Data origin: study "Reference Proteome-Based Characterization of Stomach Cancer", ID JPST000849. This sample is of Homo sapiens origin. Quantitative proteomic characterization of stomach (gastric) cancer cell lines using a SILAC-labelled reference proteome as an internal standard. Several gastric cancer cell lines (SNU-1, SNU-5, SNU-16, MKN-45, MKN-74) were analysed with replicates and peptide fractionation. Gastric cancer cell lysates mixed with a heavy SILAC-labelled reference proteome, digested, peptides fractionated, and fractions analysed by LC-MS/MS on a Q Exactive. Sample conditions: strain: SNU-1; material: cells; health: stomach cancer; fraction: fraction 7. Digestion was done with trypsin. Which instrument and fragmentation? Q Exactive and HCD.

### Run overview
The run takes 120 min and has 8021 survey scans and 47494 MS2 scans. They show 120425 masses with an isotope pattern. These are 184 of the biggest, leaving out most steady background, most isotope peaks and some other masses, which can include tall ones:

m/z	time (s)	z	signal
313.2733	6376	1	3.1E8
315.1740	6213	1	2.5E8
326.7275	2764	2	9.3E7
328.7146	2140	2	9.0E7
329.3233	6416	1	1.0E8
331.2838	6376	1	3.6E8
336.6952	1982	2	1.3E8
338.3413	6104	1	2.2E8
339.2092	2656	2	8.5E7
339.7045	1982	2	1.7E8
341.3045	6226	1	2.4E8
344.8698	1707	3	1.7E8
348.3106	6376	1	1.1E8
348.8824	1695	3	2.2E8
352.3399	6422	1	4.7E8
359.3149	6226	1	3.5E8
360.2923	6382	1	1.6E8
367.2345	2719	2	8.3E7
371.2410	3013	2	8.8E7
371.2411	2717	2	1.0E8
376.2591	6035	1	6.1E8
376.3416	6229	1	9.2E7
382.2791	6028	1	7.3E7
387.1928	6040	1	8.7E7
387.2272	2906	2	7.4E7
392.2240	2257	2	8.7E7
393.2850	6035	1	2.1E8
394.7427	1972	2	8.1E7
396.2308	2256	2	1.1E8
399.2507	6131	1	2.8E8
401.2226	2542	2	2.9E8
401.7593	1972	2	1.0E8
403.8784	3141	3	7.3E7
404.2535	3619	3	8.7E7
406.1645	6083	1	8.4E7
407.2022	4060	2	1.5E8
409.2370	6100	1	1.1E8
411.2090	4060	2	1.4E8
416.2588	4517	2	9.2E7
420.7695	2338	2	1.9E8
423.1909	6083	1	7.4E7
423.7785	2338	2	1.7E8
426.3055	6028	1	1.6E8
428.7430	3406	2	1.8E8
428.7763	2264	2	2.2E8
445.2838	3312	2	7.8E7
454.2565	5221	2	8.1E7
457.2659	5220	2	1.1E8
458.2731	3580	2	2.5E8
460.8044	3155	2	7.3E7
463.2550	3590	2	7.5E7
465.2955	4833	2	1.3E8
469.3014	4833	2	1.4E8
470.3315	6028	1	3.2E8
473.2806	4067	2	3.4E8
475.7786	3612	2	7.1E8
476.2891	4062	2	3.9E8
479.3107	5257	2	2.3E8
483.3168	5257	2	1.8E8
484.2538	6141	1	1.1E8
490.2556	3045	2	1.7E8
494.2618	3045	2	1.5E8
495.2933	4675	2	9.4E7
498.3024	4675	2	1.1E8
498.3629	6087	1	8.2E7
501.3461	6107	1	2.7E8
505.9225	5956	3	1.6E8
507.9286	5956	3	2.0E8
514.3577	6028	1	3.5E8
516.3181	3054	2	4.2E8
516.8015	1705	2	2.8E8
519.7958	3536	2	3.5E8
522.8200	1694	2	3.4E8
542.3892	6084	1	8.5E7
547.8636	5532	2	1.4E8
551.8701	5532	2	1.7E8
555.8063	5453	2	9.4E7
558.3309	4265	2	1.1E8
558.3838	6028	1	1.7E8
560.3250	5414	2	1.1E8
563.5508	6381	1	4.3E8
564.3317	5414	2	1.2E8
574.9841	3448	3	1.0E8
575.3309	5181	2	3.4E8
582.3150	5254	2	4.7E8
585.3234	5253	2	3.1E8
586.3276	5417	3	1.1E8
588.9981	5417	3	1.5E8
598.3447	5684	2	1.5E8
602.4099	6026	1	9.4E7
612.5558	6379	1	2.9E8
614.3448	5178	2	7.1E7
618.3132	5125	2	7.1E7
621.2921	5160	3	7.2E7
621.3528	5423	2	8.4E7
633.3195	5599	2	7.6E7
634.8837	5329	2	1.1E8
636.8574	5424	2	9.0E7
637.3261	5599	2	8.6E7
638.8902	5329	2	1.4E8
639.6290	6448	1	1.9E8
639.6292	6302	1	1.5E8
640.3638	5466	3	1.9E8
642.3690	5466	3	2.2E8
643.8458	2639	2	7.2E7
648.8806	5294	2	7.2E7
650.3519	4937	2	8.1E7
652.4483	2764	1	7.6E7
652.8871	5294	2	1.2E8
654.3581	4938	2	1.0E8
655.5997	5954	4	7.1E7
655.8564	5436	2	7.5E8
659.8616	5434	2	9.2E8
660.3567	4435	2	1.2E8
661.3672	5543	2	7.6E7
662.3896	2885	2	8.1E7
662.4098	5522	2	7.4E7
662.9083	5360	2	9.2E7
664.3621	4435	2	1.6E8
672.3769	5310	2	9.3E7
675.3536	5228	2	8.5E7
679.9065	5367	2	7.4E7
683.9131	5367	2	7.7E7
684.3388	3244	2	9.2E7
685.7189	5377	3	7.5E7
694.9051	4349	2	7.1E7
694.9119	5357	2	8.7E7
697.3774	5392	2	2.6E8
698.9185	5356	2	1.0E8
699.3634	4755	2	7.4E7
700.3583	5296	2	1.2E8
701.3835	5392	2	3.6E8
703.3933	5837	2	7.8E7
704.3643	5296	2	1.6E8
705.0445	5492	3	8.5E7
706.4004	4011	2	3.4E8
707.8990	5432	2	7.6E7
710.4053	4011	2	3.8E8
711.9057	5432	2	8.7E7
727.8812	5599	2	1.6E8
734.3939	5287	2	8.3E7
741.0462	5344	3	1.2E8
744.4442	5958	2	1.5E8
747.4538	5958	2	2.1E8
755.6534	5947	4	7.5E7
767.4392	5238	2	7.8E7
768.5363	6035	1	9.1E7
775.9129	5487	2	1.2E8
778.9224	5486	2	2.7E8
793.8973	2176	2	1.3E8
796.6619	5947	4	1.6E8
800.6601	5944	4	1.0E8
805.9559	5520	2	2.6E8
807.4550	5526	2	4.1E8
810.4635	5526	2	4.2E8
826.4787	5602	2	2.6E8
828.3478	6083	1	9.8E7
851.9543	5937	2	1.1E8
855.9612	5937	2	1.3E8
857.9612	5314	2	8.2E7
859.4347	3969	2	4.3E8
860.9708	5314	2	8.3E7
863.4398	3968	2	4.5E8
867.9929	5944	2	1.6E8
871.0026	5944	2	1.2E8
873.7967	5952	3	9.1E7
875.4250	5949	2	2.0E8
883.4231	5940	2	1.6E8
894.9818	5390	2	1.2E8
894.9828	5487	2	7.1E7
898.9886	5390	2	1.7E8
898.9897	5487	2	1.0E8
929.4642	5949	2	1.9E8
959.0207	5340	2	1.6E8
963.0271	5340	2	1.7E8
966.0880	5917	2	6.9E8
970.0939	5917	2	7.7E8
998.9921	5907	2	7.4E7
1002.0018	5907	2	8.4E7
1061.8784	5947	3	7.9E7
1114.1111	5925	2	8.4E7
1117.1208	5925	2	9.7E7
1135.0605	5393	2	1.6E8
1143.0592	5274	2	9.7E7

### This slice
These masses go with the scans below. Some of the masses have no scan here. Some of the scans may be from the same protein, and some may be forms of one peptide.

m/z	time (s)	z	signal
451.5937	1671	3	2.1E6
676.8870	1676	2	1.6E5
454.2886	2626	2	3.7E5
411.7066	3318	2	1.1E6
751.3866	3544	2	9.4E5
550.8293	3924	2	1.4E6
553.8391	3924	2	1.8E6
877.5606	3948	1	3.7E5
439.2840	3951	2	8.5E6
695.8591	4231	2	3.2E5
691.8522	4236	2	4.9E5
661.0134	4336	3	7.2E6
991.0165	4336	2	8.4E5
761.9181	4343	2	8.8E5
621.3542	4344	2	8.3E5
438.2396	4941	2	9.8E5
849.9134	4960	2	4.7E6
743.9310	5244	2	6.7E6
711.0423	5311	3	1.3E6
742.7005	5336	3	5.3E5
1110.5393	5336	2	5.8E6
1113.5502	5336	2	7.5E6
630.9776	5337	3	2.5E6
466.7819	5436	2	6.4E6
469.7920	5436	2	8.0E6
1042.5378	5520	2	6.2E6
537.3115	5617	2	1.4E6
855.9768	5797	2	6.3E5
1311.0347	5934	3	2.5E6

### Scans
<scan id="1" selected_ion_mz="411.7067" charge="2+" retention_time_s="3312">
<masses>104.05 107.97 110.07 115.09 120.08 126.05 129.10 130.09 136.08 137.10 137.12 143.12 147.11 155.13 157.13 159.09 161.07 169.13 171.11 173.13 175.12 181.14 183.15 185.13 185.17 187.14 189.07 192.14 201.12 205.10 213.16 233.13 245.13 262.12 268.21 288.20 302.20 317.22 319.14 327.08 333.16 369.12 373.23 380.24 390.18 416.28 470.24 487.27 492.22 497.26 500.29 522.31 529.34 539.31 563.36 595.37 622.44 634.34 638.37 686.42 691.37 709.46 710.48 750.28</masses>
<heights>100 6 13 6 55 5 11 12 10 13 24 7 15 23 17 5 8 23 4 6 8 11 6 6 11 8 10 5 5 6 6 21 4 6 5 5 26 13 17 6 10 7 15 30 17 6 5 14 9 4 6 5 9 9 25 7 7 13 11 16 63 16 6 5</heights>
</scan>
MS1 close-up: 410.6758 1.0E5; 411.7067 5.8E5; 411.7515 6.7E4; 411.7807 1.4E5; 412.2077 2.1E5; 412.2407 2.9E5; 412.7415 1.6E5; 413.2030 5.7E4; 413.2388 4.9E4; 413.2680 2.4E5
Best candidate: MGFNAFK(+8) - near certain, 99%
Protein: Grancalcin (GCA, P28676)
Peak assignments: [(104.05, "immonium M"), (120.08, "immonium F"), (137.12, "y1-H2O"), (155.13, "y1"), (161.07, "a2"), (189.07, "b2"), (302.20, "y2"), (319.14, "internal-GFN"), (333.16, "internal-FNA"), (373.23, "y3"), (390.18, "internal-GFNA"), (470.24, "y4-NH3"), (487.27, "y4"), (634.34, "y5"), (691.37, "y6")]

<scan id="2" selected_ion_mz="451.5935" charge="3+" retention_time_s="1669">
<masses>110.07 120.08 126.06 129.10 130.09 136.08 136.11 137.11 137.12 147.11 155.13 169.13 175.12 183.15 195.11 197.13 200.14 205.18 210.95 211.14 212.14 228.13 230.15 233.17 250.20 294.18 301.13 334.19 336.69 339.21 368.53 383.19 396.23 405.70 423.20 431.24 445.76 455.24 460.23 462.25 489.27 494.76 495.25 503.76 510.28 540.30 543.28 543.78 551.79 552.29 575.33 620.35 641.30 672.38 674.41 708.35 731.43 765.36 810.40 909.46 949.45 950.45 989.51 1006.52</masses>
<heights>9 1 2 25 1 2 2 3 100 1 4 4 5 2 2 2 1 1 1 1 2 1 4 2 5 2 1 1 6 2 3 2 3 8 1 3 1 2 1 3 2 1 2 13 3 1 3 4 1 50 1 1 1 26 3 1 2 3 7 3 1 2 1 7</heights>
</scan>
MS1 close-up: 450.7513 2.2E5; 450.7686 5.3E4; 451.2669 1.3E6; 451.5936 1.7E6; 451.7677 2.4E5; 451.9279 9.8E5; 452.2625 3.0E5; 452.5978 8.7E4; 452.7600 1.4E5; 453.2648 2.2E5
Best candidate: LK(+8)PPVHYNGPSK(+8) - near certain, 99%
Protein: Double-stranded RNA-specific adenosine deaminase (ADAR, P55265)
Peak assignments: [(110.07, "immonium H"), (136.08, "immonium Y"), (137.12, "y1-H2O"), (155.13, "y1"), (233.17, "b2-NH3"), (250.20, "b2"), (294.18, "internal-PPV"), (334.19, "internal-PVH"), (339.21, "y3"), (368.53, "y10 3+"), (396.23, "y4"), (405.70, "y7 2+"), (431.24, "internal-PPVH"), (455.24, "y8 2+"), (494.76, "y9-H2O 2+"), (495.25, "y9-NH3 2+"), (503.76, "y9 2+"), (510.28, "y5"), (543.28, "y10-H2O 2+"), (543.78, "y10-NH3 2+"), (552.29, "y10 2+"), (620.35, "y11 2+"), (708.35, "internal-PPVHYN"), (810.40, "y7"), (909.46, "y8"), (1006.52, "y9")]

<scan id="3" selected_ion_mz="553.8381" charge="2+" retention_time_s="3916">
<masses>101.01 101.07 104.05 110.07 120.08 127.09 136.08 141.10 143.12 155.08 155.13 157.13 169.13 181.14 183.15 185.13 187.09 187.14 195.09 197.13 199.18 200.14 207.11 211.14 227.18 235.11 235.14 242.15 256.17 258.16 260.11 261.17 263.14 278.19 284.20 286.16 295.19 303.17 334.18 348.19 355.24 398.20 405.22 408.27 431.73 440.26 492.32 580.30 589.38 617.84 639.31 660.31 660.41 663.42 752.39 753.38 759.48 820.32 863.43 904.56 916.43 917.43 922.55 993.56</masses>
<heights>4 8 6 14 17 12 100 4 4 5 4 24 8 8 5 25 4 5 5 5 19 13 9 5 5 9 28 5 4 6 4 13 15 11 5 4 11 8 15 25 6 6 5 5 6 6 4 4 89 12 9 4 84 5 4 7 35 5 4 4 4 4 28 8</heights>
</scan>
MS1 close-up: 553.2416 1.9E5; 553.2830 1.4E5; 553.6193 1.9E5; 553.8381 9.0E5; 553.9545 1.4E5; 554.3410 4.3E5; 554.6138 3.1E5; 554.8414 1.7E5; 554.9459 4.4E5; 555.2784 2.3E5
Best candidate: LAYVAPTIPR(+6) - near certain, 99%
Protein: Protein phosphatase 1 regulatory subunit 12A (PPP1R12A, O14974)
Peak assignments: [(136.08, "immonium Y"), (157.13, "a2"), (181.14, "y1"), (183.15, "internal-IP-CO"), (185.13, "b2"), (207.11, "internal-AY-CO"), (211.14, "internal-IP"), (235.11, "internal-AY"), (235.14, "internal-YV-CO"), (261.17, "y2-NH3"), (263.14, "internal-YV"), (278.19, "y2"), (295.19, "y5 2+"), (334.18, "internal-AYV"), (348.19, "b3"), (405.22, "internal-AYVA"), (492.32, "y4"), (589.38, "y5"), (660.41, "y6"), (759.48, "y7"), (922.55, "y8")]

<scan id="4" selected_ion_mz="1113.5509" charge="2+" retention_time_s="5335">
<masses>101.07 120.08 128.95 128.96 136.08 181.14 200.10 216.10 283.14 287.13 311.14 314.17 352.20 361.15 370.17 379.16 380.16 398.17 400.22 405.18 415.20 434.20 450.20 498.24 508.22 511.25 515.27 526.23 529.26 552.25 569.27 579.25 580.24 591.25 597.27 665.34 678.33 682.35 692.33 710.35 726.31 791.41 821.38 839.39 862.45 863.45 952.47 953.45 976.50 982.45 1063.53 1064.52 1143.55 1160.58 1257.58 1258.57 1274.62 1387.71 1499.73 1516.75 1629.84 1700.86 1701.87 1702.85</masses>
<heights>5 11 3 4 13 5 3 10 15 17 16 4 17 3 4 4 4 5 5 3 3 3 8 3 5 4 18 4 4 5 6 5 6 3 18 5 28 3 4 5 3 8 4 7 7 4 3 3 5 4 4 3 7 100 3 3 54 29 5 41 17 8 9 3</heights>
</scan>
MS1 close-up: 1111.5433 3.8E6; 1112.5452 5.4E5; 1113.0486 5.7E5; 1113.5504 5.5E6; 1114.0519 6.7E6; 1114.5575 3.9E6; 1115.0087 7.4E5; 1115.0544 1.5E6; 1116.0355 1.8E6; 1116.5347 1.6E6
Best candidate: FYSQAIELNPSNAIYYGNR(+6) - near certain, 99%
Protein: Serine/threonine-protein phosphatase 5 (PPP5C, P53041)
Peak assignments: [(101.07, "immonium Q"), (120.08, "immonium F"), (136.08, "immonium Y"), (181.14, "y1"), (200.10, "internal-QA"), (216.10, "internal-SQ"), (283.14, "a2"), (287.13, "internal-SQA"), (311.14, "b2"), (314.17, "internal-AIE"), (352.20, "y3"), (361.15, "internal-YSQ-H2O"), (370.17, "a3"), (379.16, "internal-YSQ"), (380.16, "b3-H2O"), (398.17, "b3"), (400.22, "internal-SQAI"), (450.20, "internal-YSQA"), (498.24, "y4-NH3"), (508.22, "b4-H2O"), (515.27, "y4"), (526.23, "b4"), (569.27, "a5"), (579.25, "b5-H2O"), (580.24, "b5-NH3"), (597.27, "b5"), (678.33, "y5"), (710.35, "b6"), (791.41, "y6"), (821.38, "b7-H2O"), (839.39, "b7"), (862.45, "y7"), (976.50, "y8"), (1063.53, "y9"), (1143.55, "y10-NH3"), (1160.58, "y10"), (1274.62, "y11"), (1387.71, "y12"), (1499.73, "y13-NH3"), (1516.75, "y13"), (1629.84, "y14"), (1700.86, "y15"), (1701.87, "y15 iso1")]

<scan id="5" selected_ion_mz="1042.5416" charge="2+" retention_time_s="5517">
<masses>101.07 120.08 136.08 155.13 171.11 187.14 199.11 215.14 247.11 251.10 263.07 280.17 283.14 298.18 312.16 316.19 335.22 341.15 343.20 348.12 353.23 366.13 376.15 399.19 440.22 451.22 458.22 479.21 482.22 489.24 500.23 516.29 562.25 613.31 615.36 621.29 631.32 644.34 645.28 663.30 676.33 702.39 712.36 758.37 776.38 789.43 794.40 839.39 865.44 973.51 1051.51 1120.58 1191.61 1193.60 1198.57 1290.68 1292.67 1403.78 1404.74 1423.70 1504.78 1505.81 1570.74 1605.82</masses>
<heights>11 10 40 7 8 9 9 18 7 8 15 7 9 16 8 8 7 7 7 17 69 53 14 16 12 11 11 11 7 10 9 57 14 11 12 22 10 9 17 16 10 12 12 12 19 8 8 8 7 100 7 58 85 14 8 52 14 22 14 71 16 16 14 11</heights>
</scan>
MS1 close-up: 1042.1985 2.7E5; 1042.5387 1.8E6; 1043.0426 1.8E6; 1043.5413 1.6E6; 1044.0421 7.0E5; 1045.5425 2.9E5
Best candidate: YSDLTTLVAFPSSSVYPTK(+8) - near certain, 99%
Protein: DNA replication licensing factor MCM3 (MCM3, P25205)
Peak assignments: [(120.08, "immonium F"), (136.08, "immonium Y"), (155.13, "y1"), (171.11, "internal-VA"), (187.14, "internal-LT-CO"), (199.11, "internal-PT"), (215.14, "internal-LT"), (251.10, "b2"), (298.18, "internal-LTT-H2O"), (316.19, "internal-LTT"), (335.22, "y3-H2O"), (348.12, "b3-H2O"), (353.23, "y3"), (366.13, "b3"), (451.22, "a4"), (458.22, "internal-PSSSV"), (479.21, "b4"), (516.29, "y4"), (562.25, "b5-H2O"), (615.36, "y5"), (621.29, "internal-PSSSVY"), (663.30, "b6-H2O"), (702.39, "y6"), (776.38, "b7-H2O"), (789.43, "y7"), (794.40, "b7"), (973.51, "y9"), (1120.58, "y10"), (1191.61, "y11"), (1290.68, "y12"), (1403.78, "y13")]

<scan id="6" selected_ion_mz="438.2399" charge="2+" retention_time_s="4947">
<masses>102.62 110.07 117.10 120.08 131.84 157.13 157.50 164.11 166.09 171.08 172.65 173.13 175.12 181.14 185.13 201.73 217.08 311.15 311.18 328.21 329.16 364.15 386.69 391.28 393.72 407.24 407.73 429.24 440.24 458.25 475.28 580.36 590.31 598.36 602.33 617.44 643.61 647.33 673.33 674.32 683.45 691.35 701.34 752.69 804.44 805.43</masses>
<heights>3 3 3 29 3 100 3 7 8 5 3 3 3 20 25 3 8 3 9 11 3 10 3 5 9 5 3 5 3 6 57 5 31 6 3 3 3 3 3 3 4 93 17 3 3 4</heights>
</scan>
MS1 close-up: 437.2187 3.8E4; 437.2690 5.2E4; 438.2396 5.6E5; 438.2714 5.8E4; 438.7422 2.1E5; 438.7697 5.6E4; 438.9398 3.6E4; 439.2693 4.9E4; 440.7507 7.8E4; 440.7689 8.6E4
Best candidate: ALTDFFR(+6) - near certain, 99%
Protein: Grancalcin (GCA, P28676)
Peak assignments: [(120.08, "immonium F"), (157.13, "a2"), (164.11, "y1-NH3"), (181.14, "y1"), (185.13, "b2"), (217.08, "internal-TD"), (311.18, "y2-NH3"), (328.21, "y2"), (364.15, "internal-TDF"), (393.72, "y6-H2O 2+"), (429.24, "precursor-H2O 2+"), (458.25, "y3-NH3"), (475.28, "y3"), (590.31, "y4"), (673.33, "y5-H2O"), (674.32, "y5-NH3"), (691.35, "y5"), (804.44, "y6")]

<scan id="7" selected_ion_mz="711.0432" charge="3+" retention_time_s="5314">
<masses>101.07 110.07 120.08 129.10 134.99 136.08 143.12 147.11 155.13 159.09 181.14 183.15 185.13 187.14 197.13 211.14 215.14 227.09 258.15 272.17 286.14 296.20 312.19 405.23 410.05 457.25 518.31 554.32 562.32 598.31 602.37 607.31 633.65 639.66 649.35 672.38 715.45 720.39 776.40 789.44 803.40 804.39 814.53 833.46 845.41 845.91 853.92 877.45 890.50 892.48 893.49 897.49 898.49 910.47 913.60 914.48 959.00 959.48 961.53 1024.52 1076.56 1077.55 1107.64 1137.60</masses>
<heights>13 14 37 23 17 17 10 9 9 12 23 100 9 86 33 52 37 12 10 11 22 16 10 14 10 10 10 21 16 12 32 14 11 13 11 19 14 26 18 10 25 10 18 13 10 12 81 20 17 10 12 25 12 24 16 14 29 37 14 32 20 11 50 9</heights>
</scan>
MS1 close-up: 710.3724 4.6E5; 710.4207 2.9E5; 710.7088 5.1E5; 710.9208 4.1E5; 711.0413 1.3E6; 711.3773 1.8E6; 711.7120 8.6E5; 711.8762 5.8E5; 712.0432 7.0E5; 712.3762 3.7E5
Best candidate: TLPLTGSTFHDQIAMLSHR(+6) - near certain, 99%
Protein: Double-stranded RNA-specific adenosine deaminase (ADAR, P55265)
Peak assignments: [(101.07, "immonium Q"), (110.07, "immonium H"), (120.08, "immonium F"), (181.14, "y1"), (187.14, "a2"), (197.13, "b2-H2O"), (215.14, "b2"), (312.19, "b3"), (405.23, "y3"), (518.31, "y4"), (598.31, "y10-H2O 2+"), (607.31, "y10 2+"), (639.66, "y17 3+"), (649.35, "y5"), (720.39, "y6"), (803.40, "y14 2+"), (833.46, "y7"), (845.41, "y15-NH3 2+"), (845.91, "y15-NH3 2+ iso1"), (853.92, "y15 2+"), (910.47, "y16 2+"), (959.00, "y17 2+"), (961.53, "y8"), (1076.56, "y9")]

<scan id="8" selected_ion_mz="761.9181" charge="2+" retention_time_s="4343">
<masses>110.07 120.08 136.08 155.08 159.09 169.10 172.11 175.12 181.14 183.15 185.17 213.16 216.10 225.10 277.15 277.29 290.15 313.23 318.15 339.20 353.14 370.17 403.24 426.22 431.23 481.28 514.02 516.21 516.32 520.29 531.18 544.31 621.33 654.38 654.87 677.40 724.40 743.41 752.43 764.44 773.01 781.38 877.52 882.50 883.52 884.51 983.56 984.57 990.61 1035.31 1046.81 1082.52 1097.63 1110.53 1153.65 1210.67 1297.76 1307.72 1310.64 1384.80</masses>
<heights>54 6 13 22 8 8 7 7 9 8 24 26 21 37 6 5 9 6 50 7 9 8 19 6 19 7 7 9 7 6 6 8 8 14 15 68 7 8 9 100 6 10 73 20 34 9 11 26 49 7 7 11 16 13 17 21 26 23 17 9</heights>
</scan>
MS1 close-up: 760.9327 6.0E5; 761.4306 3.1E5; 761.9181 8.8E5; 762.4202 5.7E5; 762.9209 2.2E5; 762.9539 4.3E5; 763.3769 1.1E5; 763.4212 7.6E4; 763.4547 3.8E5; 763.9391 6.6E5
Best candidate: TNPGYLLSPVTAQR(+6) - near certain, 99%
Protein: Phosphatidylinositol 4-phosphate 3-kinase C2 domain-containing subunit alpha (PIK3C2A, O00443)
Peak assignments: [(136.08, "immonium Y"), (155.08, "internal-PG"), (181.14, "y1"), (216.10, "b2"), (277.15, "internal-YL"), (318.15, "internal-PGY"), (353.14, "b4-NH3"), (370.17, "b4"), (431.23, "internal-PGYL"), (481.28, "y4"), (516.21, "b5-NH3"), (544.31, "internal-PGYLL"), (654.38, "y12 2+"), (654.87, "y12 2+ iso1"), (677.40, "y6"), (764.44, "y7"), (877.52, "y8"), (990.61, "y9"), (1210.67, "y11")]

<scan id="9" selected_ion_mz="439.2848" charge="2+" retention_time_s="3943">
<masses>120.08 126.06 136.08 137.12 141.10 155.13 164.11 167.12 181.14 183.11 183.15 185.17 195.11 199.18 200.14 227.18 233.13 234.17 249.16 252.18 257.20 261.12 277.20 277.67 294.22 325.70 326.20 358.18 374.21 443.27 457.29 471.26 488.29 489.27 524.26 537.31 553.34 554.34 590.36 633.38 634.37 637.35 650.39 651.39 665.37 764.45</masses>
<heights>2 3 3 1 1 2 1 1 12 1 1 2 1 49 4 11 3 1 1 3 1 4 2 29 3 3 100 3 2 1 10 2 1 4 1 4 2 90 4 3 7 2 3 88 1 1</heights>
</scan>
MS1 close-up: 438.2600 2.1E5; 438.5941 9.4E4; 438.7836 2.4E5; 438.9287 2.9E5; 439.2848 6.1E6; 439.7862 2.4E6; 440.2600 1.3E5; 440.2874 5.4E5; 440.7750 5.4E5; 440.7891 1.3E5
Best candidate: LLPPYLR(+6) - near certain, 99%
Protein: Nicotinamide phosphoribosyltransferase (NAMPT, P43490)
Peak assignments: [(136.08, "immonium Y"), (164.11, "y1-NH3"), (167.12, "internal-PP-CO"), (181.14, "y1"), (195.11, "internal-PP"), (199.18, "a2"), (227.18, "b2"), (233.13, "internal-PY-CO"), (261.12, "internal-PY"), (277.20, "y2-NH3"), (277.67, "y4 2+"), (294.22, "y2"), (326.20, "y5 2+"), (358.18, "internal-PPY"), (374.21, "internal-PYL"), (457.29, "y3"), (471.26, "internal-LPPY"), (537.31, "y4-NH3"), (554.34, "y4"), (634.37, "y5-NH3"), (651.39, "y5")]

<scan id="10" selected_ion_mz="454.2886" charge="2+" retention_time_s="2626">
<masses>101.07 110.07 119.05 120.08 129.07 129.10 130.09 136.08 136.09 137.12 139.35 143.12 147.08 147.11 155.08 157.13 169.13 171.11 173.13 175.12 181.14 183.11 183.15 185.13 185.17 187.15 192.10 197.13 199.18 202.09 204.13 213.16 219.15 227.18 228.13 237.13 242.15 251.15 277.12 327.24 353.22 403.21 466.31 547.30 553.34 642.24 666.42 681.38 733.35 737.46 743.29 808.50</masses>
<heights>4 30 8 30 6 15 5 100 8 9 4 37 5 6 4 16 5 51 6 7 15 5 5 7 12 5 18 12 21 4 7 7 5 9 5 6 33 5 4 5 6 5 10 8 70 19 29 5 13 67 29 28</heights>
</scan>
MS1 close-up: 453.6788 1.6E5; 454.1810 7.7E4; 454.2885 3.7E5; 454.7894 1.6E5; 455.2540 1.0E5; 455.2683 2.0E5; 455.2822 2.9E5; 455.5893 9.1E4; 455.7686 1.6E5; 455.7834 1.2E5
Best candidate: VAAISLATR(+6) - near certain, 99%
Protein: ATP-dependent RNA helicase DHX33 (DHX33, Q9H6R0)
Peak assignments: [(143.12, "a2"), (157.13, "internal-AI-CO"), (171.11, "b2"), (181.14, "y1"), (185.13, "internal-AI"), (242.15, "b3"), (353.22, "y3"), (466.31, "y4"), (553.34, "y5"), (666.42, "y6"), (737.46, "y7"), (808.50, "y8")]

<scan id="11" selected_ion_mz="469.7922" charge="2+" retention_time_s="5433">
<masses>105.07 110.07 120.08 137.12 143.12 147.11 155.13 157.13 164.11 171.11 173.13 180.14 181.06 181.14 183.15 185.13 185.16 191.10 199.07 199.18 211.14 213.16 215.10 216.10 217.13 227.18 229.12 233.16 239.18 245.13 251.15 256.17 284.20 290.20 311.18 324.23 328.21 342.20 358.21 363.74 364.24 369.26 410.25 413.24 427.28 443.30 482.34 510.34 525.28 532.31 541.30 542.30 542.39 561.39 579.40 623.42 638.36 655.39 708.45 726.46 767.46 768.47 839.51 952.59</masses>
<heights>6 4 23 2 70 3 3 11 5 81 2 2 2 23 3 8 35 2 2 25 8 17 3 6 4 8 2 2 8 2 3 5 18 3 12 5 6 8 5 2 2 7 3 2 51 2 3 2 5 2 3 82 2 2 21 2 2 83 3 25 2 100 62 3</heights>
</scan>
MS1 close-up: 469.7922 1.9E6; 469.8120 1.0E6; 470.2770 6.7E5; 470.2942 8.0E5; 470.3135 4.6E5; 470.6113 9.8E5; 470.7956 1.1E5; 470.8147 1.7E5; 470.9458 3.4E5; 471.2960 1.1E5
Best candidate: VALLDVFR(+6) - near certain, 99%
Protein: DNA replication licensing factor MCM3 (MCM3, P25205)
Peak assignments: [(120.08, "immonium F"), (143.12, "a2"), (157.13, "internal-AL-CO"), (164.11, "y1-NH3"), (171.11, "b2"), (181.14, "y1"), (185.13, "internal-AL"), (199.18, "internal-LL-CO"), (215.10, "internal-DV"), (227.18, "internal-LL"), (229.12, "internal-LD"), (284.20, "b3"), (311.18, "y2-NH3"), (342.20, "internal-LLD"), (410.25, "y3-NH3"), (413.24, "internal-ALLD"), (427.28, "y3"), (525.28, "y4-NH3"), (542.30, "y4"), (638.36, "y5-NH3"), (655.39, "y5"), (768.47, "y6"), (839.51, "y7")]

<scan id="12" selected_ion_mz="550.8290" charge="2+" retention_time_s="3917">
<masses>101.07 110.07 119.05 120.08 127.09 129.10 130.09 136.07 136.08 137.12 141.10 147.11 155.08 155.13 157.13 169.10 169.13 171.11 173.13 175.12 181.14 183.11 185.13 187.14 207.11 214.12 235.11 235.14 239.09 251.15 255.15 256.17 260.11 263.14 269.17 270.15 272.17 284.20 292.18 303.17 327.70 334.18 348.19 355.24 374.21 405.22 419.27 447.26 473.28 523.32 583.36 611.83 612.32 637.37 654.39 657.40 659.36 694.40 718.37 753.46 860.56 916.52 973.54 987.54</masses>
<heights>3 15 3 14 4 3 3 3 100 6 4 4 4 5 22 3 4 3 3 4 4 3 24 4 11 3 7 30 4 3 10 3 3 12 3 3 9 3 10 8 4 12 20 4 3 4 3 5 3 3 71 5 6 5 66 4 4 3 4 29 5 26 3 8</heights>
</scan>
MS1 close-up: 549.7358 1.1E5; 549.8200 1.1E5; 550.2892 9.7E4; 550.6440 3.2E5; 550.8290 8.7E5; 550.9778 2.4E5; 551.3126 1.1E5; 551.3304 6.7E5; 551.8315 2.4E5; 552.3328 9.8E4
Relative to scan 3, this peptide measures about 6.02 Da lighter. The peaks in common include scan 3's b2 and b3. Shifted by that mass, divided by the ion's charge: that scan's y1 to 175.12, y2 to 272.17, y5 to 583.36, y5 2+ to 292.18, y6 to 654.39.
Best candidate: LAYVAPTIPR - near certain, 99%
Protein: Protein phosphatase 1 regulatory subunit 12A (PPP1R12A, O14974)
Peak assignments: [(136.08, "immonium Y"), (141.10, "internal-AP-CO"), (157.13, "a2"), (169.10, "internal-AP"), (171.11, "internal-VA"), (175.12, "y1"), (185.13, "b2"), (207.11, "internal-AY-CO"), (235.11, "internal-AY"), (235.14, "internal-YV-CO"), (255.15, "y2-NH3"), (263.14, "internal-YV"), (272.17, "y2"), (292.18, "y5 2+"), (327.70, "y6 2+"), (334.18, "internal-AYV"), (348.19, "b3"), (405.22, "internal-AYVA"), (419.27, "a4"), (447.26, "b4"), (583.36, "y5"), (637.37, "y6-NH3"), (654.39, "y6"), (753.46, "y7"), (916.52, "y8")]

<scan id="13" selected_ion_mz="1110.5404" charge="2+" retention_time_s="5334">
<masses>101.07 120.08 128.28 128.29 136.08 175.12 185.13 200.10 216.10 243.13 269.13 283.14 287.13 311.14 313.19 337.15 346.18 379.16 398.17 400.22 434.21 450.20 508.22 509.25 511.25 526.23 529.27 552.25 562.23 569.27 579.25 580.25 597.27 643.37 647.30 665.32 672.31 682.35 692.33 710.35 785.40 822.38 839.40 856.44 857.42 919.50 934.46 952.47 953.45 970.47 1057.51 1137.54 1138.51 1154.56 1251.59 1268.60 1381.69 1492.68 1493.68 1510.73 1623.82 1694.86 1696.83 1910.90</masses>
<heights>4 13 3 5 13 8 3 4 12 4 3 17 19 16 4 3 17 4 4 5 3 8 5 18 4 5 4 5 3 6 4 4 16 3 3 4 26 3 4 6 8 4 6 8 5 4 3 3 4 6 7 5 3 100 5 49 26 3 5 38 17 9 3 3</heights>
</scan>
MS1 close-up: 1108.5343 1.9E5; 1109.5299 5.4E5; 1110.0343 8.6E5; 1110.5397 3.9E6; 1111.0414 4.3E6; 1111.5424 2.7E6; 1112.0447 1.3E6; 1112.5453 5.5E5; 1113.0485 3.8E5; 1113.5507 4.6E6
Relative to scan 4, the neutral mass is about 6.02 Da lighter. Recurring here: that scan's b2, b3, b4, b5, b6 and b7. Shifted by that mass: scan 4's y1 to 175.12, y3 to 346.18, y4 to 509.25, y5 to 672.31, y6 to 785.40.
Best candidate: FYSQAIELNPSNAIYYGNR - near certain, 99%
Protein: Serine/threonine-protein phosphatase 5 (PPP5C, P53041)
Peak assignments: [(101.07, "immonium Q"), (120.08, "immonium F"), (136.08, "immonium Y"), (175.12, "y1"), (185.13, "internal-AI"), (200.10, "internal-QA"), (216.10, "internal-SQ"), (243.13, "internal-IE"), (269.13, "internal-SQA-H2O"), (283.14, "a2"), (287.13, "internal-SQA"), (311.14, "b2"), (313.19, "internal-QAI"), (346.18, "y3"), (379.16, "internal-YSQ"), (398.17, "b3"), (400.22, "internal-SQAI"), (450.20, "internal-YSQA"), (508.22, "b4-H2O"), (509.25, "y4"), (526.23, "b4"), (569.27, "y10-NH3 2+"), (579.25, "b5-H2O"), (580.25, "b5-NH3"), (597.27, "b5"), (672.31, "y5"), (710.35, "b6"), (785.40, "y6"), (839.40, "b7"), (856.44, "y7"), (952.47, "b8"), (953.45, "y8-NH3"), (970.47, "y8"), (1057.51, "y9"), (1137.54, "y10-NH3"), (1154.56, "y10"), (1251.59, "y11-NH3"), (1268.60, "y11"), (1381.69, "y12"), (1510.73, "y13"), (1623.82, "y14"), (1694.86, "y15")]

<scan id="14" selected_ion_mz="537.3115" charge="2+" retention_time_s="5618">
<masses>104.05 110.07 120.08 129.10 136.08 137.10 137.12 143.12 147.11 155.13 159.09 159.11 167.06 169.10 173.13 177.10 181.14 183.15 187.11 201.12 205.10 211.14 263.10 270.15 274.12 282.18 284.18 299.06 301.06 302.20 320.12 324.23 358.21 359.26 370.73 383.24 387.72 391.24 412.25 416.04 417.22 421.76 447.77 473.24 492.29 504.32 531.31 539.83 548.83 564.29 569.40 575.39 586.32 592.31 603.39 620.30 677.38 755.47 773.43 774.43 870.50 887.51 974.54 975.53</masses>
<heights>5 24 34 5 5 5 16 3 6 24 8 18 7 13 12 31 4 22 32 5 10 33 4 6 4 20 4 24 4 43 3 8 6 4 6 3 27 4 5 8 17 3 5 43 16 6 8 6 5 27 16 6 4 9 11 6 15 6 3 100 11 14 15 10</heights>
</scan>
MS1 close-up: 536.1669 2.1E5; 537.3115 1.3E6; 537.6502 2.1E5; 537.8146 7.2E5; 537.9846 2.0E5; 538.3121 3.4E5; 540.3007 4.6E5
Best candidate: VSLPLFDFK(+8) - near certain, 99%
Protein: Phosphatidylinositol 4-phosphate 3-kinase C2 domain-containing subunit alpha (PIK3C2A, O00443)
Peak assignments: [(120.08, "immonium F"), (137.12, "y1-H2O"), (155.13, "y1"), (159.11, "a2"), (169.10, "b2-H2O"), (173.13, "internal-SL-CO"), (183.15, "internal-LP-CO"), (187.11, "b2"), (201.12, "internal-SL"), (211.14, "internal-LP"), (263.10, "internal-FD"), (282.18, "b3-H2O"), (284.18, "y2-H2O"), (302.20, "y2"), (324.23, "internal-LPL"), (358.21, "internal-PLF"), (387.72, "y6 2+"), (417.22, "y3"), (473.24, "internal-PLFD"), (564.29, "y4"), (620.30, "internal-PLFDF"), (677.38, "y5"), (774.43, "y6"), (887.51, "y7"), (974.54, "y8")]

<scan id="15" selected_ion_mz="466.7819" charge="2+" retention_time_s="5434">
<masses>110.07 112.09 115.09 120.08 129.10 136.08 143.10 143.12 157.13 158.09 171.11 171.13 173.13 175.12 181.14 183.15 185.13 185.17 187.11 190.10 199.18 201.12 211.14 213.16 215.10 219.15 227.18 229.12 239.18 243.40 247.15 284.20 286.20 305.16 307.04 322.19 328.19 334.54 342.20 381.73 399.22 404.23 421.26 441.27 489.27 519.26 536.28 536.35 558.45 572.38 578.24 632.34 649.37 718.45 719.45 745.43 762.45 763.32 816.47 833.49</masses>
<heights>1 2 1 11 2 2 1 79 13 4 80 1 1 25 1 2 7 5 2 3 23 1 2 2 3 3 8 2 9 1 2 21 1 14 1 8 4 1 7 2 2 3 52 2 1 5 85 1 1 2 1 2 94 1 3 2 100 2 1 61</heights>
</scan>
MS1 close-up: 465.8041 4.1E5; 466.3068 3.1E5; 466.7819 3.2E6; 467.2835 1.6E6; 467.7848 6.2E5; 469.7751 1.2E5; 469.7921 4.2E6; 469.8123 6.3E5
Relative to scan 11, this peptide measures about 6.02 Da lighter. The peaks in common include that scan's b2 and b3. Shifted by that mass: scan 11's y1 to 175.12, y3 to 421.26, y4 to 536.28, y5 to 649.37, y6 to 762.45.
Best candidate: VALLDVFR - near certain, 99%
Protein: DNA replication licensing factor MCM3 (MCM3, P25205)
Peak assignments: [(112.09, "immonium R-NH3"), (120.08, "immonium F"), (143.12, "a2"), (157.13, "internal-AL-CO"), (158.09, "y1-NH3"), (171.11, "b2"), (175.12, "y1"), (185.13, "internal-AL"), (187.11, "internal-DV-CO"), (199.18, "internal-LL-CO"), (201.12, "internal-LD-CO"), (215.10, "internal-DV"), (219.15, "internal-VF-CO"), (227.18, "internal-LL"), (229.12, "internal-LD"), (247.15, "internal-VF"), (284.20, "b3"), (305.16, "y2-NH3"), (322.19, "y2"), (328.19, "internal-LDV"), (342.20, "internal-LLD"), (381.73, "y6 2+"), (404.23, "y3-NH3"), (421.26, "y3"), (441.27, "internal-LLDV"), (519.26, "y4-NH3"), (536.28, "y4"), (632.34, "y5-NH3"), (649.37, "y5"), (745.43, "y6-NH3"), (762.45, "y6"), (833.49, "y7")]

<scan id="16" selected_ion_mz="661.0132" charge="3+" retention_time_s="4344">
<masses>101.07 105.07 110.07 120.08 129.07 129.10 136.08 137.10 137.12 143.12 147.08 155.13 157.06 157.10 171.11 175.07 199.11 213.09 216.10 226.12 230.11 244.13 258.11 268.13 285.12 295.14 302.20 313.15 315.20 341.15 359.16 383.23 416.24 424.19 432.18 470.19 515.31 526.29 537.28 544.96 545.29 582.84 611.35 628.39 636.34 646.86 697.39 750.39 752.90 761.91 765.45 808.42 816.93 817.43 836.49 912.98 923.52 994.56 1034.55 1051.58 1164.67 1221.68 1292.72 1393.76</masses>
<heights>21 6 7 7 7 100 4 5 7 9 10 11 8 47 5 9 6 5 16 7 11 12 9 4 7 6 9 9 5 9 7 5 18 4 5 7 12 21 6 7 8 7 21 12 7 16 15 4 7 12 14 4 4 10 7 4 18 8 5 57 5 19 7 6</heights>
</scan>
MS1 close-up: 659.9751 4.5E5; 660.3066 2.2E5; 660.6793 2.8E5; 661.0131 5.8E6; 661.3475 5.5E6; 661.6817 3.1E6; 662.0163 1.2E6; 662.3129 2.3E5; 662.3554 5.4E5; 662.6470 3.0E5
Best candidate: GVSSQETAGIGASAHLVNFK(+8) - near certain, 99%
Protein: Nicotinamide phosphoribosyltransferase (NAMPT, P43490)
Peak assignments: [(101.07, "immonium Q"), (110.07, "immonium H"), (120.08, "immonium F"), (129.07, "internal-AG"), (129.10, "a2"), (137.12, "y1-H2O"), (143.12, "internal-GI-CO"), (147.08, "internal-SS-CO"), (155.13, "y1"), (157.06, "internal-SS-H2O"), (157.10, "b2"), (171.11, "internal-GI"), (175.07, "internal-SS"), (216.10, "internal-SQ"), (226.12, "b3-H2O"), (230.11, "internal-TAG"), (244.13, "b3"), (258.11, "internal-QE"), (302.20, "y2"), (313.15, "b4-H2O"), (341.15, "internal-QET-H2O"), (359.16, "internal-QET"), (383.23, "y6 2+"), (416.24, "y3"), (432.18, "internal-SSQE"), (515.31, "y4"), (526.29, "y10 2+"), (582.84, "y11 2+"), (611.35, "y12 2+"), (628.39, "y5"), (646.86, "y13 2+"), (697.39, "y14 2+"), (752.90, "y15-H2O 2+"), (761.91, "y15 2+"), (765.45, "y6"), (816.93, "y16-H2O 2+"), (817.43, "y16-NH3 2+"), (836.49, "y7"), (912.98, "y18 2+"), (923.52, "y8"), (994.56, "y9"), (1034.55, "y10-NH3"), (1051.58, "y10"), (1164.67, "y11"), (1221.68, "y12"), (1292.72, "y13"), (1393.76, "y14")]

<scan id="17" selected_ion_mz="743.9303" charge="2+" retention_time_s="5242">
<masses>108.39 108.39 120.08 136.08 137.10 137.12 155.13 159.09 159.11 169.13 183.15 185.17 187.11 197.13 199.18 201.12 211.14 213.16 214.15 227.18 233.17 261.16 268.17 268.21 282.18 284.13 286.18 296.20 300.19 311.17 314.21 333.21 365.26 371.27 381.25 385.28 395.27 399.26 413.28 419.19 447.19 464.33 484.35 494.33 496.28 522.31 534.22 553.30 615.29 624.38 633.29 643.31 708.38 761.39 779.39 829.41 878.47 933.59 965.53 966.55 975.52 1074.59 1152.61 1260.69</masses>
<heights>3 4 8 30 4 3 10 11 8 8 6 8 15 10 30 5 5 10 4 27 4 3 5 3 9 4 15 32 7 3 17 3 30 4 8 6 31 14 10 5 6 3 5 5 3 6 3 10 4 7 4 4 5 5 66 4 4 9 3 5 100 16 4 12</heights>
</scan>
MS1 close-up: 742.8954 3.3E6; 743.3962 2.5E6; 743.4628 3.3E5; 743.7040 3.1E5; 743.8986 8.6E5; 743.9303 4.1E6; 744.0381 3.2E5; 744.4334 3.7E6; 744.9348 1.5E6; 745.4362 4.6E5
Best candidate: LLSVVPVPEGYSVK - near certain, 99%
Protein: Adipose-secreted signaling protein (ADISSP, Q9GZN8)
Peak assignments: [(136.08, "immonium Y"), (159.11, "internal-SV-CO"), (169.13, "internal-VP-CO"), (187.11, "internal-SV"), (197.13, "internal-VP"), (199.18, "a2"), (201.12, "internal-LS"), (227.18, "b2"), (268.17, "internal-SVV-H2O"), (282.18, "internal-LSV-H2O"), (284.13, "internal-PEG"), (286.18, "internal-SVV"), (296.20, "b3-H2O"), (300.19, "internal-LSV"), (314.21, "b3"), (333.21, "y3"), (385.28, "a4"), (395.27, "b4-H2O"), (399.26, "internal-LSVV"), (413.28, "b4"), (447.19, "internal-PEGY"), (494.33, "b5-H2O"), (496.28, "y4"), (534.22, "internal-PEGYS"), (553.30, "y5"), (633.29, "internal-PEGYSV"), (643.31, "internal-PVPEGY"), (761.39, "y7-H2O"), (779.39, "y7"), (878.47, "y8"), (975.52, "y9"), (1074.59, "y10"), (1260.69, "y12")]

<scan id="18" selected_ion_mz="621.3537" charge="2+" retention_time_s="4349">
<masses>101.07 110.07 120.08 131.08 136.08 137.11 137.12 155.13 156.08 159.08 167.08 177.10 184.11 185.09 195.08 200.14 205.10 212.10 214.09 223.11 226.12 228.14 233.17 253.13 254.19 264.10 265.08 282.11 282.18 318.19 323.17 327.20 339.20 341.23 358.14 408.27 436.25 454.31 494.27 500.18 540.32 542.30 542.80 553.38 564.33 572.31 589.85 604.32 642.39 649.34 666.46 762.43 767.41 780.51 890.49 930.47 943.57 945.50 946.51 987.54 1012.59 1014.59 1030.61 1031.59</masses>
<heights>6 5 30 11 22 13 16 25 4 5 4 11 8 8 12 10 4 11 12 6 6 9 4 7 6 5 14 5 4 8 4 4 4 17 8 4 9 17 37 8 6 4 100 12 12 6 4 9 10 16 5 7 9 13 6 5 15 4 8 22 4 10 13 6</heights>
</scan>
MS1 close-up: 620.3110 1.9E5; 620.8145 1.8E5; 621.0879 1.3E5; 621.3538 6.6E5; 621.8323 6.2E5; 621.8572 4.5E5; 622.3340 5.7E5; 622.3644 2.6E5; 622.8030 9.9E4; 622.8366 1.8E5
Best candidate: NPSYNLVISVK(+8) - near certain, 99%
Protein: Cadherin-17 (CDH17, Q12864)
Peak assignments: [(136.08, "immonium Y"), (137.12, "y1-H2O"), (155.13, "y1"), (184.11, "a2"), (195.08, "b2-NH3"), (212.10, "b2"), (254.19, "y2"), (282.11, "b3-NH3"), (327.20, "internal-NLV"), (341.23, "y3"), (454.31, "y4"), (553.38, "y5"), (564.33, "y10 2+"), (666.46, "y6"), (780.51, "y7"), (943.57, "y8"), (1012.59, "y9-H2O"), (1030.61, "y9")]

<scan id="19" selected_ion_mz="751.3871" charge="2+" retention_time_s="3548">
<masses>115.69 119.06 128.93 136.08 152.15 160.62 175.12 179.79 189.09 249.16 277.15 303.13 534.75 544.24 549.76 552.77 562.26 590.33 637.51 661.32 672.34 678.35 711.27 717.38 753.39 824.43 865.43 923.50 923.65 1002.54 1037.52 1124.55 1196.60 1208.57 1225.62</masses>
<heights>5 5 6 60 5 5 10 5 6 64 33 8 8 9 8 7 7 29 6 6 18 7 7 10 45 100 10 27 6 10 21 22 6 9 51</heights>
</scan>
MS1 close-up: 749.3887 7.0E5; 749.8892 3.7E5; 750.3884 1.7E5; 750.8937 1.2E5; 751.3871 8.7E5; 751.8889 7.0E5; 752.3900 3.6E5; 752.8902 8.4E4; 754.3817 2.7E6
Best candidate: YLTSNVAYGSTGIR - near certain, 99%
Protein: Pantothenate kinase 2, mitochondrial (PANK2, Q9BZ23) (or a close relative)
Peak assignments: [(136.08, "immonium Y"), (175.12, "y1"), (189.09, "internal-TS"), (249.16, "a2"), (277.15, "b2"), (303.13, "internal-TSN"), (562.26, "b5-NH3"), (590.33, "y6"), (661.32, "b6-NH3"), (678.35, "b6"), (753.39, "y7"), (824.43, "y8"), (923.50, "y9"), (1037.52, "y10"), (1225.62, "y12")]

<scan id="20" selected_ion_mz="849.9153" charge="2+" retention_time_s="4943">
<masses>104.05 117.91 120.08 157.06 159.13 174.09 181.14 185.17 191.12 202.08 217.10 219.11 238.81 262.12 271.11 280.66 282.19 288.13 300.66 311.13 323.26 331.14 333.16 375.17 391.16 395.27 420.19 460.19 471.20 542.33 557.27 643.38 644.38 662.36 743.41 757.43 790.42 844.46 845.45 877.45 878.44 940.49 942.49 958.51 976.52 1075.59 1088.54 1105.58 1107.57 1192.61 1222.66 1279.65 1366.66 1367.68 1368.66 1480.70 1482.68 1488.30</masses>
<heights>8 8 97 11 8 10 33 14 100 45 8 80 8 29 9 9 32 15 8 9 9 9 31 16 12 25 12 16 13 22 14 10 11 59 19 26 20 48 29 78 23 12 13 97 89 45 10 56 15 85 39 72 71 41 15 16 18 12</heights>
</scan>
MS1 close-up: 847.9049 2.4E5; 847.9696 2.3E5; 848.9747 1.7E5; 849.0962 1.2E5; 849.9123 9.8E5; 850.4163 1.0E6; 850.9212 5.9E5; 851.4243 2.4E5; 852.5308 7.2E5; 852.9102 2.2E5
Best candidate: AFNSSSFNSNTFLTR(+6) - near certain, 99%
Protein: Ran GTPase-activating protein 1 (RANGAP1, P46060)
Peak assignments: [(120.08, "immonium F"), (174.09, "internal-NS-CO"), (181.14, "y1"), (191.12, "a2"), (202.08, "internal-NS"), (219.11, "b2"), (262.12, "internal-FN"), (282.19, "y2"), (333.16, "b3"), (395.27, "y3"), (420.19, "b4"), (542.33, "y4"), (643.38, "y5"), (757.43, "y6"), (844.46, "y7"), (940.49, "y8-H2O"), (958.51, "y8"), (1088.54, "y9-NH3"), (1105.58, "y9"), (1192.61, "y10"), (1279.65, "y11"), (1366.66, "y12"), (1480.70, "y13")]

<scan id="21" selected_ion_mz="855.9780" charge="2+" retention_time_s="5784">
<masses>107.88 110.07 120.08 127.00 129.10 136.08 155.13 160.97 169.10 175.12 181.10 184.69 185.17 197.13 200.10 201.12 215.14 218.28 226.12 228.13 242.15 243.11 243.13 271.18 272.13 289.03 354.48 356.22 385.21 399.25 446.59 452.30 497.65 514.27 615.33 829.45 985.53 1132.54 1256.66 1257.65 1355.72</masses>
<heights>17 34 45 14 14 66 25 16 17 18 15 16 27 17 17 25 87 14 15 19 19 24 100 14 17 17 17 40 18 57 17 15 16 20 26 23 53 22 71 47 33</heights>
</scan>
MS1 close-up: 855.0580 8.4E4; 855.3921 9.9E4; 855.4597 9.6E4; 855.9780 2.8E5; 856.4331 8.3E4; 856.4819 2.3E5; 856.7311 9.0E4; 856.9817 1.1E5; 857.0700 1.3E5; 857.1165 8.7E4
Best candidate: EILVGDVGVTITDPFK(+8) - near certain, 99%
Protein: Destrin (DSTN, P60981)
Peak assignments: [(120.08, "immonium F"), (155.13, "y1"), (201.12, "internal-VT"), (215.14, "a2"), (243.13, "b2"), (356.22, "b3"), (385.21, "internal-LVGD"), (399.25, "y3"), (514.27, "y4"), (615.33, "y5"), (829.45, "y7"), (985.53, "y9"), (1256.66, "y12"), (1355.72, "y13")]

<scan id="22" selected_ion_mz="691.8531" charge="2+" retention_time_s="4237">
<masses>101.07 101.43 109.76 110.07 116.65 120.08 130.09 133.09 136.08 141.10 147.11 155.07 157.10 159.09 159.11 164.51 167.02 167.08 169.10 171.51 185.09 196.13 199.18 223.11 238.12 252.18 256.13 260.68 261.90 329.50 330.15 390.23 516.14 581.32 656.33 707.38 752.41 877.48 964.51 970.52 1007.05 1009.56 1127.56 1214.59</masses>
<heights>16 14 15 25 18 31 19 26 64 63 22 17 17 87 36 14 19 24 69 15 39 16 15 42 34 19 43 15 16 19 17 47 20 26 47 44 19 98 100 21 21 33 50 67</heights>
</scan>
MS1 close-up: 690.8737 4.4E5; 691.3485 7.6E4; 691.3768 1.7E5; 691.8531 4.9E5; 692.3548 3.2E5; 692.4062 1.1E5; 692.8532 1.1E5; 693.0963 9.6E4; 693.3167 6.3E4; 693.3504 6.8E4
Best candidate: APSYSGLSMVSGVK - near certain, 99%
Protein: Spastin (SPAST, Q9UBP0)
Peak assignments: [(130.09, "y1-NH3"), (136.08, "immonium Y"), (141.10, "a2"), (147.11, "y1"), (157.10, "internal-GV"), (167.08, "internal-PS-H2O"), (169.10, "b2"), (185.09, "internal-PS"), (238.12, "b3-H2O"), (256.13, "b3"), (390.23, "y4"), (656.33, "y13 2+"), (707.38, "y7"), (877.48, "y9"), (964.51, "y10"), (1127.56, "y11"), (1214.59, "y12")]

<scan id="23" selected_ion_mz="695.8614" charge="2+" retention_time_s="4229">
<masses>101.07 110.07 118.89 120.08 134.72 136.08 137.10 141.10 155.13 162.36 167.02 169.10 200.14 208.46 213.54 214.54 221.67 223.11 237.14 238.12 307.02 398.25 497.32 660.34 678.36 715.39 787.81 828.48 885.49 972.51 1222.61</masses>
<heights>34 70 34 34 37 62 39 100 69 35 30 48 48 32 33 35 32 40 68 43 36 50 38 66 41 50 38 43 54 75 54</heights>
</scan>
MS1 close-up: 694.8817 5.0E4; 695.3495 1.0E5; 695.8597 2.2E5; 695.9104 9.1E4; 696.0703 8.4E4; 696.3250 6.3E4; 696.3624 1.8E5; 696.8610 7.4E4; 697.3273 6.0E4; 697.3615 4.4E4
Against scan 22, the neutral mass is about 8.02 Da heavier. Recurring here: scan 22's b2. Shifted by that mass: that scan's y1 to 155.13, y4 to 398.25, y7 to 715.39, y9 to 885.49, y10 to 972.51.
Best candidate: APSYSGLSMVSGVK(+8) - near certain, 99%
Protein: Spastin (SPAST, Q9UBP0)
Peak assignments: [(136.08, "immonium Y"), (141.10, "a2"), (155.13, "y1"), (169.10, "b2"), (238.12, "b3-H2O"), (398.25, "y4"), (497.32, "y5"), (660.34, "y13 2+"), (715.39, "y7"), (828.48, "y8"), (885.49, "y9"), (972.51, "y10"), (1222.61, "y12")]

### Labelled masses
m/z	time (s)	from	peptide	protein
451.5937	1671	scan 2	LK(+8)PPVHYNGPSK(+8)	ADAR
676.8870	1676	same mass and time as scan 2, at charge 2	LK(+8)PPVHYNGPSK(+8)	ADAR
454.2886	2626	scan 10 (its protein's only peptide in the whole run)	VAAISLATR(+6)	DHX33 (rests on one peptide)
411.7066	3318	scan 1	MGFNAFK(+8)	GCA
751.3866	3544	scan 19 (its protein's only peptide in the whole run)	YLTSNVAYGSTGIR	PANK2 (or a close relative) (rests on one peptide)
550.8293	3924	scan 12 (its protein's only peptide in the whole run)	LAYVAPTIPR	PPP1R12A (rests on one peptide)
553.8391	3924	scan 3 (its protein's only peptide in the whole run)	LAYVAPTIPR(+6)	PPP1R12A (rests on one peptide)
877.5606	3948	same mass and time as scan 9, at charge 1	LLPPYLR(+6)	NAMPT
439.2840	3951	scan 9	LLPPYLR(+6)	NAMPT
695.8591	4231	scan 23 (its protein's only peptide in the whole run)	APSYSGLSMVSGVK(+8)	SPAST (rests on one peptide)
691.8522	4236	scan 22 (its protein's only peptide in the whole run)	APSYSGLSMVSGVK	SPAST (rests on one peptide)
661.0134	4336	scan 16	GVSSQETAGIGASAHLVNFK(+8)	NAMPT
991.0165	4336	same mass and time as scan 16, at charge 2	GVSSQETAGIGASAHLVNFK(+8)	NAMPT
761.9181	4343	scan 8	TNPGYLLSPVTAQR(+6)	PIK3C2A
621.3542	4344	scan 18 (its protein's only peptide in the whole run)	NPSYNLVISVK(+8)	CDH17 (rests on one peptide)
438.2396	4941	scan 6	ALTDFFR(+6)	GCA
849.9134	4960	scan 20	AFNSSSFNSNTFLTR(+6)	RANGAP1
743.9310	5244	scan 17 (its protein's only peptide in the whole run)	LLSVVPVPEGYSVK	ADISSP (rests on one peptide)
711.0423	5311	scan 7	TLPLTGSTFHDQIAMLSHR(+6)	ADAR
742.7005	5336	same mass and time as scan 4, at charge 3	FYSQAIELNPSNAIYYGNR(+6)	PPP5C
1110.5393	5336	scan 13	FYSQAIELNPSNAIYYGNR	PPP5C
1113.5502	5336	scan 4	FYSQAIELNPSNAIYYGNR(+6)	PPP5C
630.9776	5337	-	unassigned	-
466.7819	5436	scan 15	VALLDVFR	MCM3
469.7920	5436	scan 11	VALLDVFR(+6)	MCM3
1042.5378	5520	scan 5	YSDLTTLVAFPSSSVYPTK(+8)	MCM3
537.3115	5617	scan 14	VSLPLFDFK(+8)	PIK3C2A
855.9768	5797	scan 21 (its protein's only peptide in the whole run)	EILVGDVGVTITDPFK(+8)	DSTN (rests on one peptide)
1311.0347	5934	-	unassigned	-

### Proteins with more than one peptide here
- Scans 1 and 6: 2 peptides of Grancalcin (GCA, P28676). These scans cover residues 109-115 and 187-193 of its 217 residues.
- Scans 2 and 7: 2 peptides of Double-stranded RNA-specific adenosine deaminase (ADAR, P55265). These scans cover residues 432-443 and 832-850 of its 1226 residues.
- Scans 5, 11 and 15: 2 peptides of DNA replication licensing factor MCM3 (MCM3, P25205). These scans cover residues 159-177 and 749-756 of its 808 residues.
- Scans 8 and 14: 2 peptides of Phosphatidylinositol 4-phosphate 3-kinase C2 domain-containing subunit alpha (PIK3C2A, O00443). These scans cover residues 402-415 and 791-799 of its 1686 residues.
- Scans 9 and 16: 2 peptides of Nicotinamide phosphoribosyltransferase (NAMPT, P43490). These scans cover residues 197-216 and 343-349 of its 491 residues.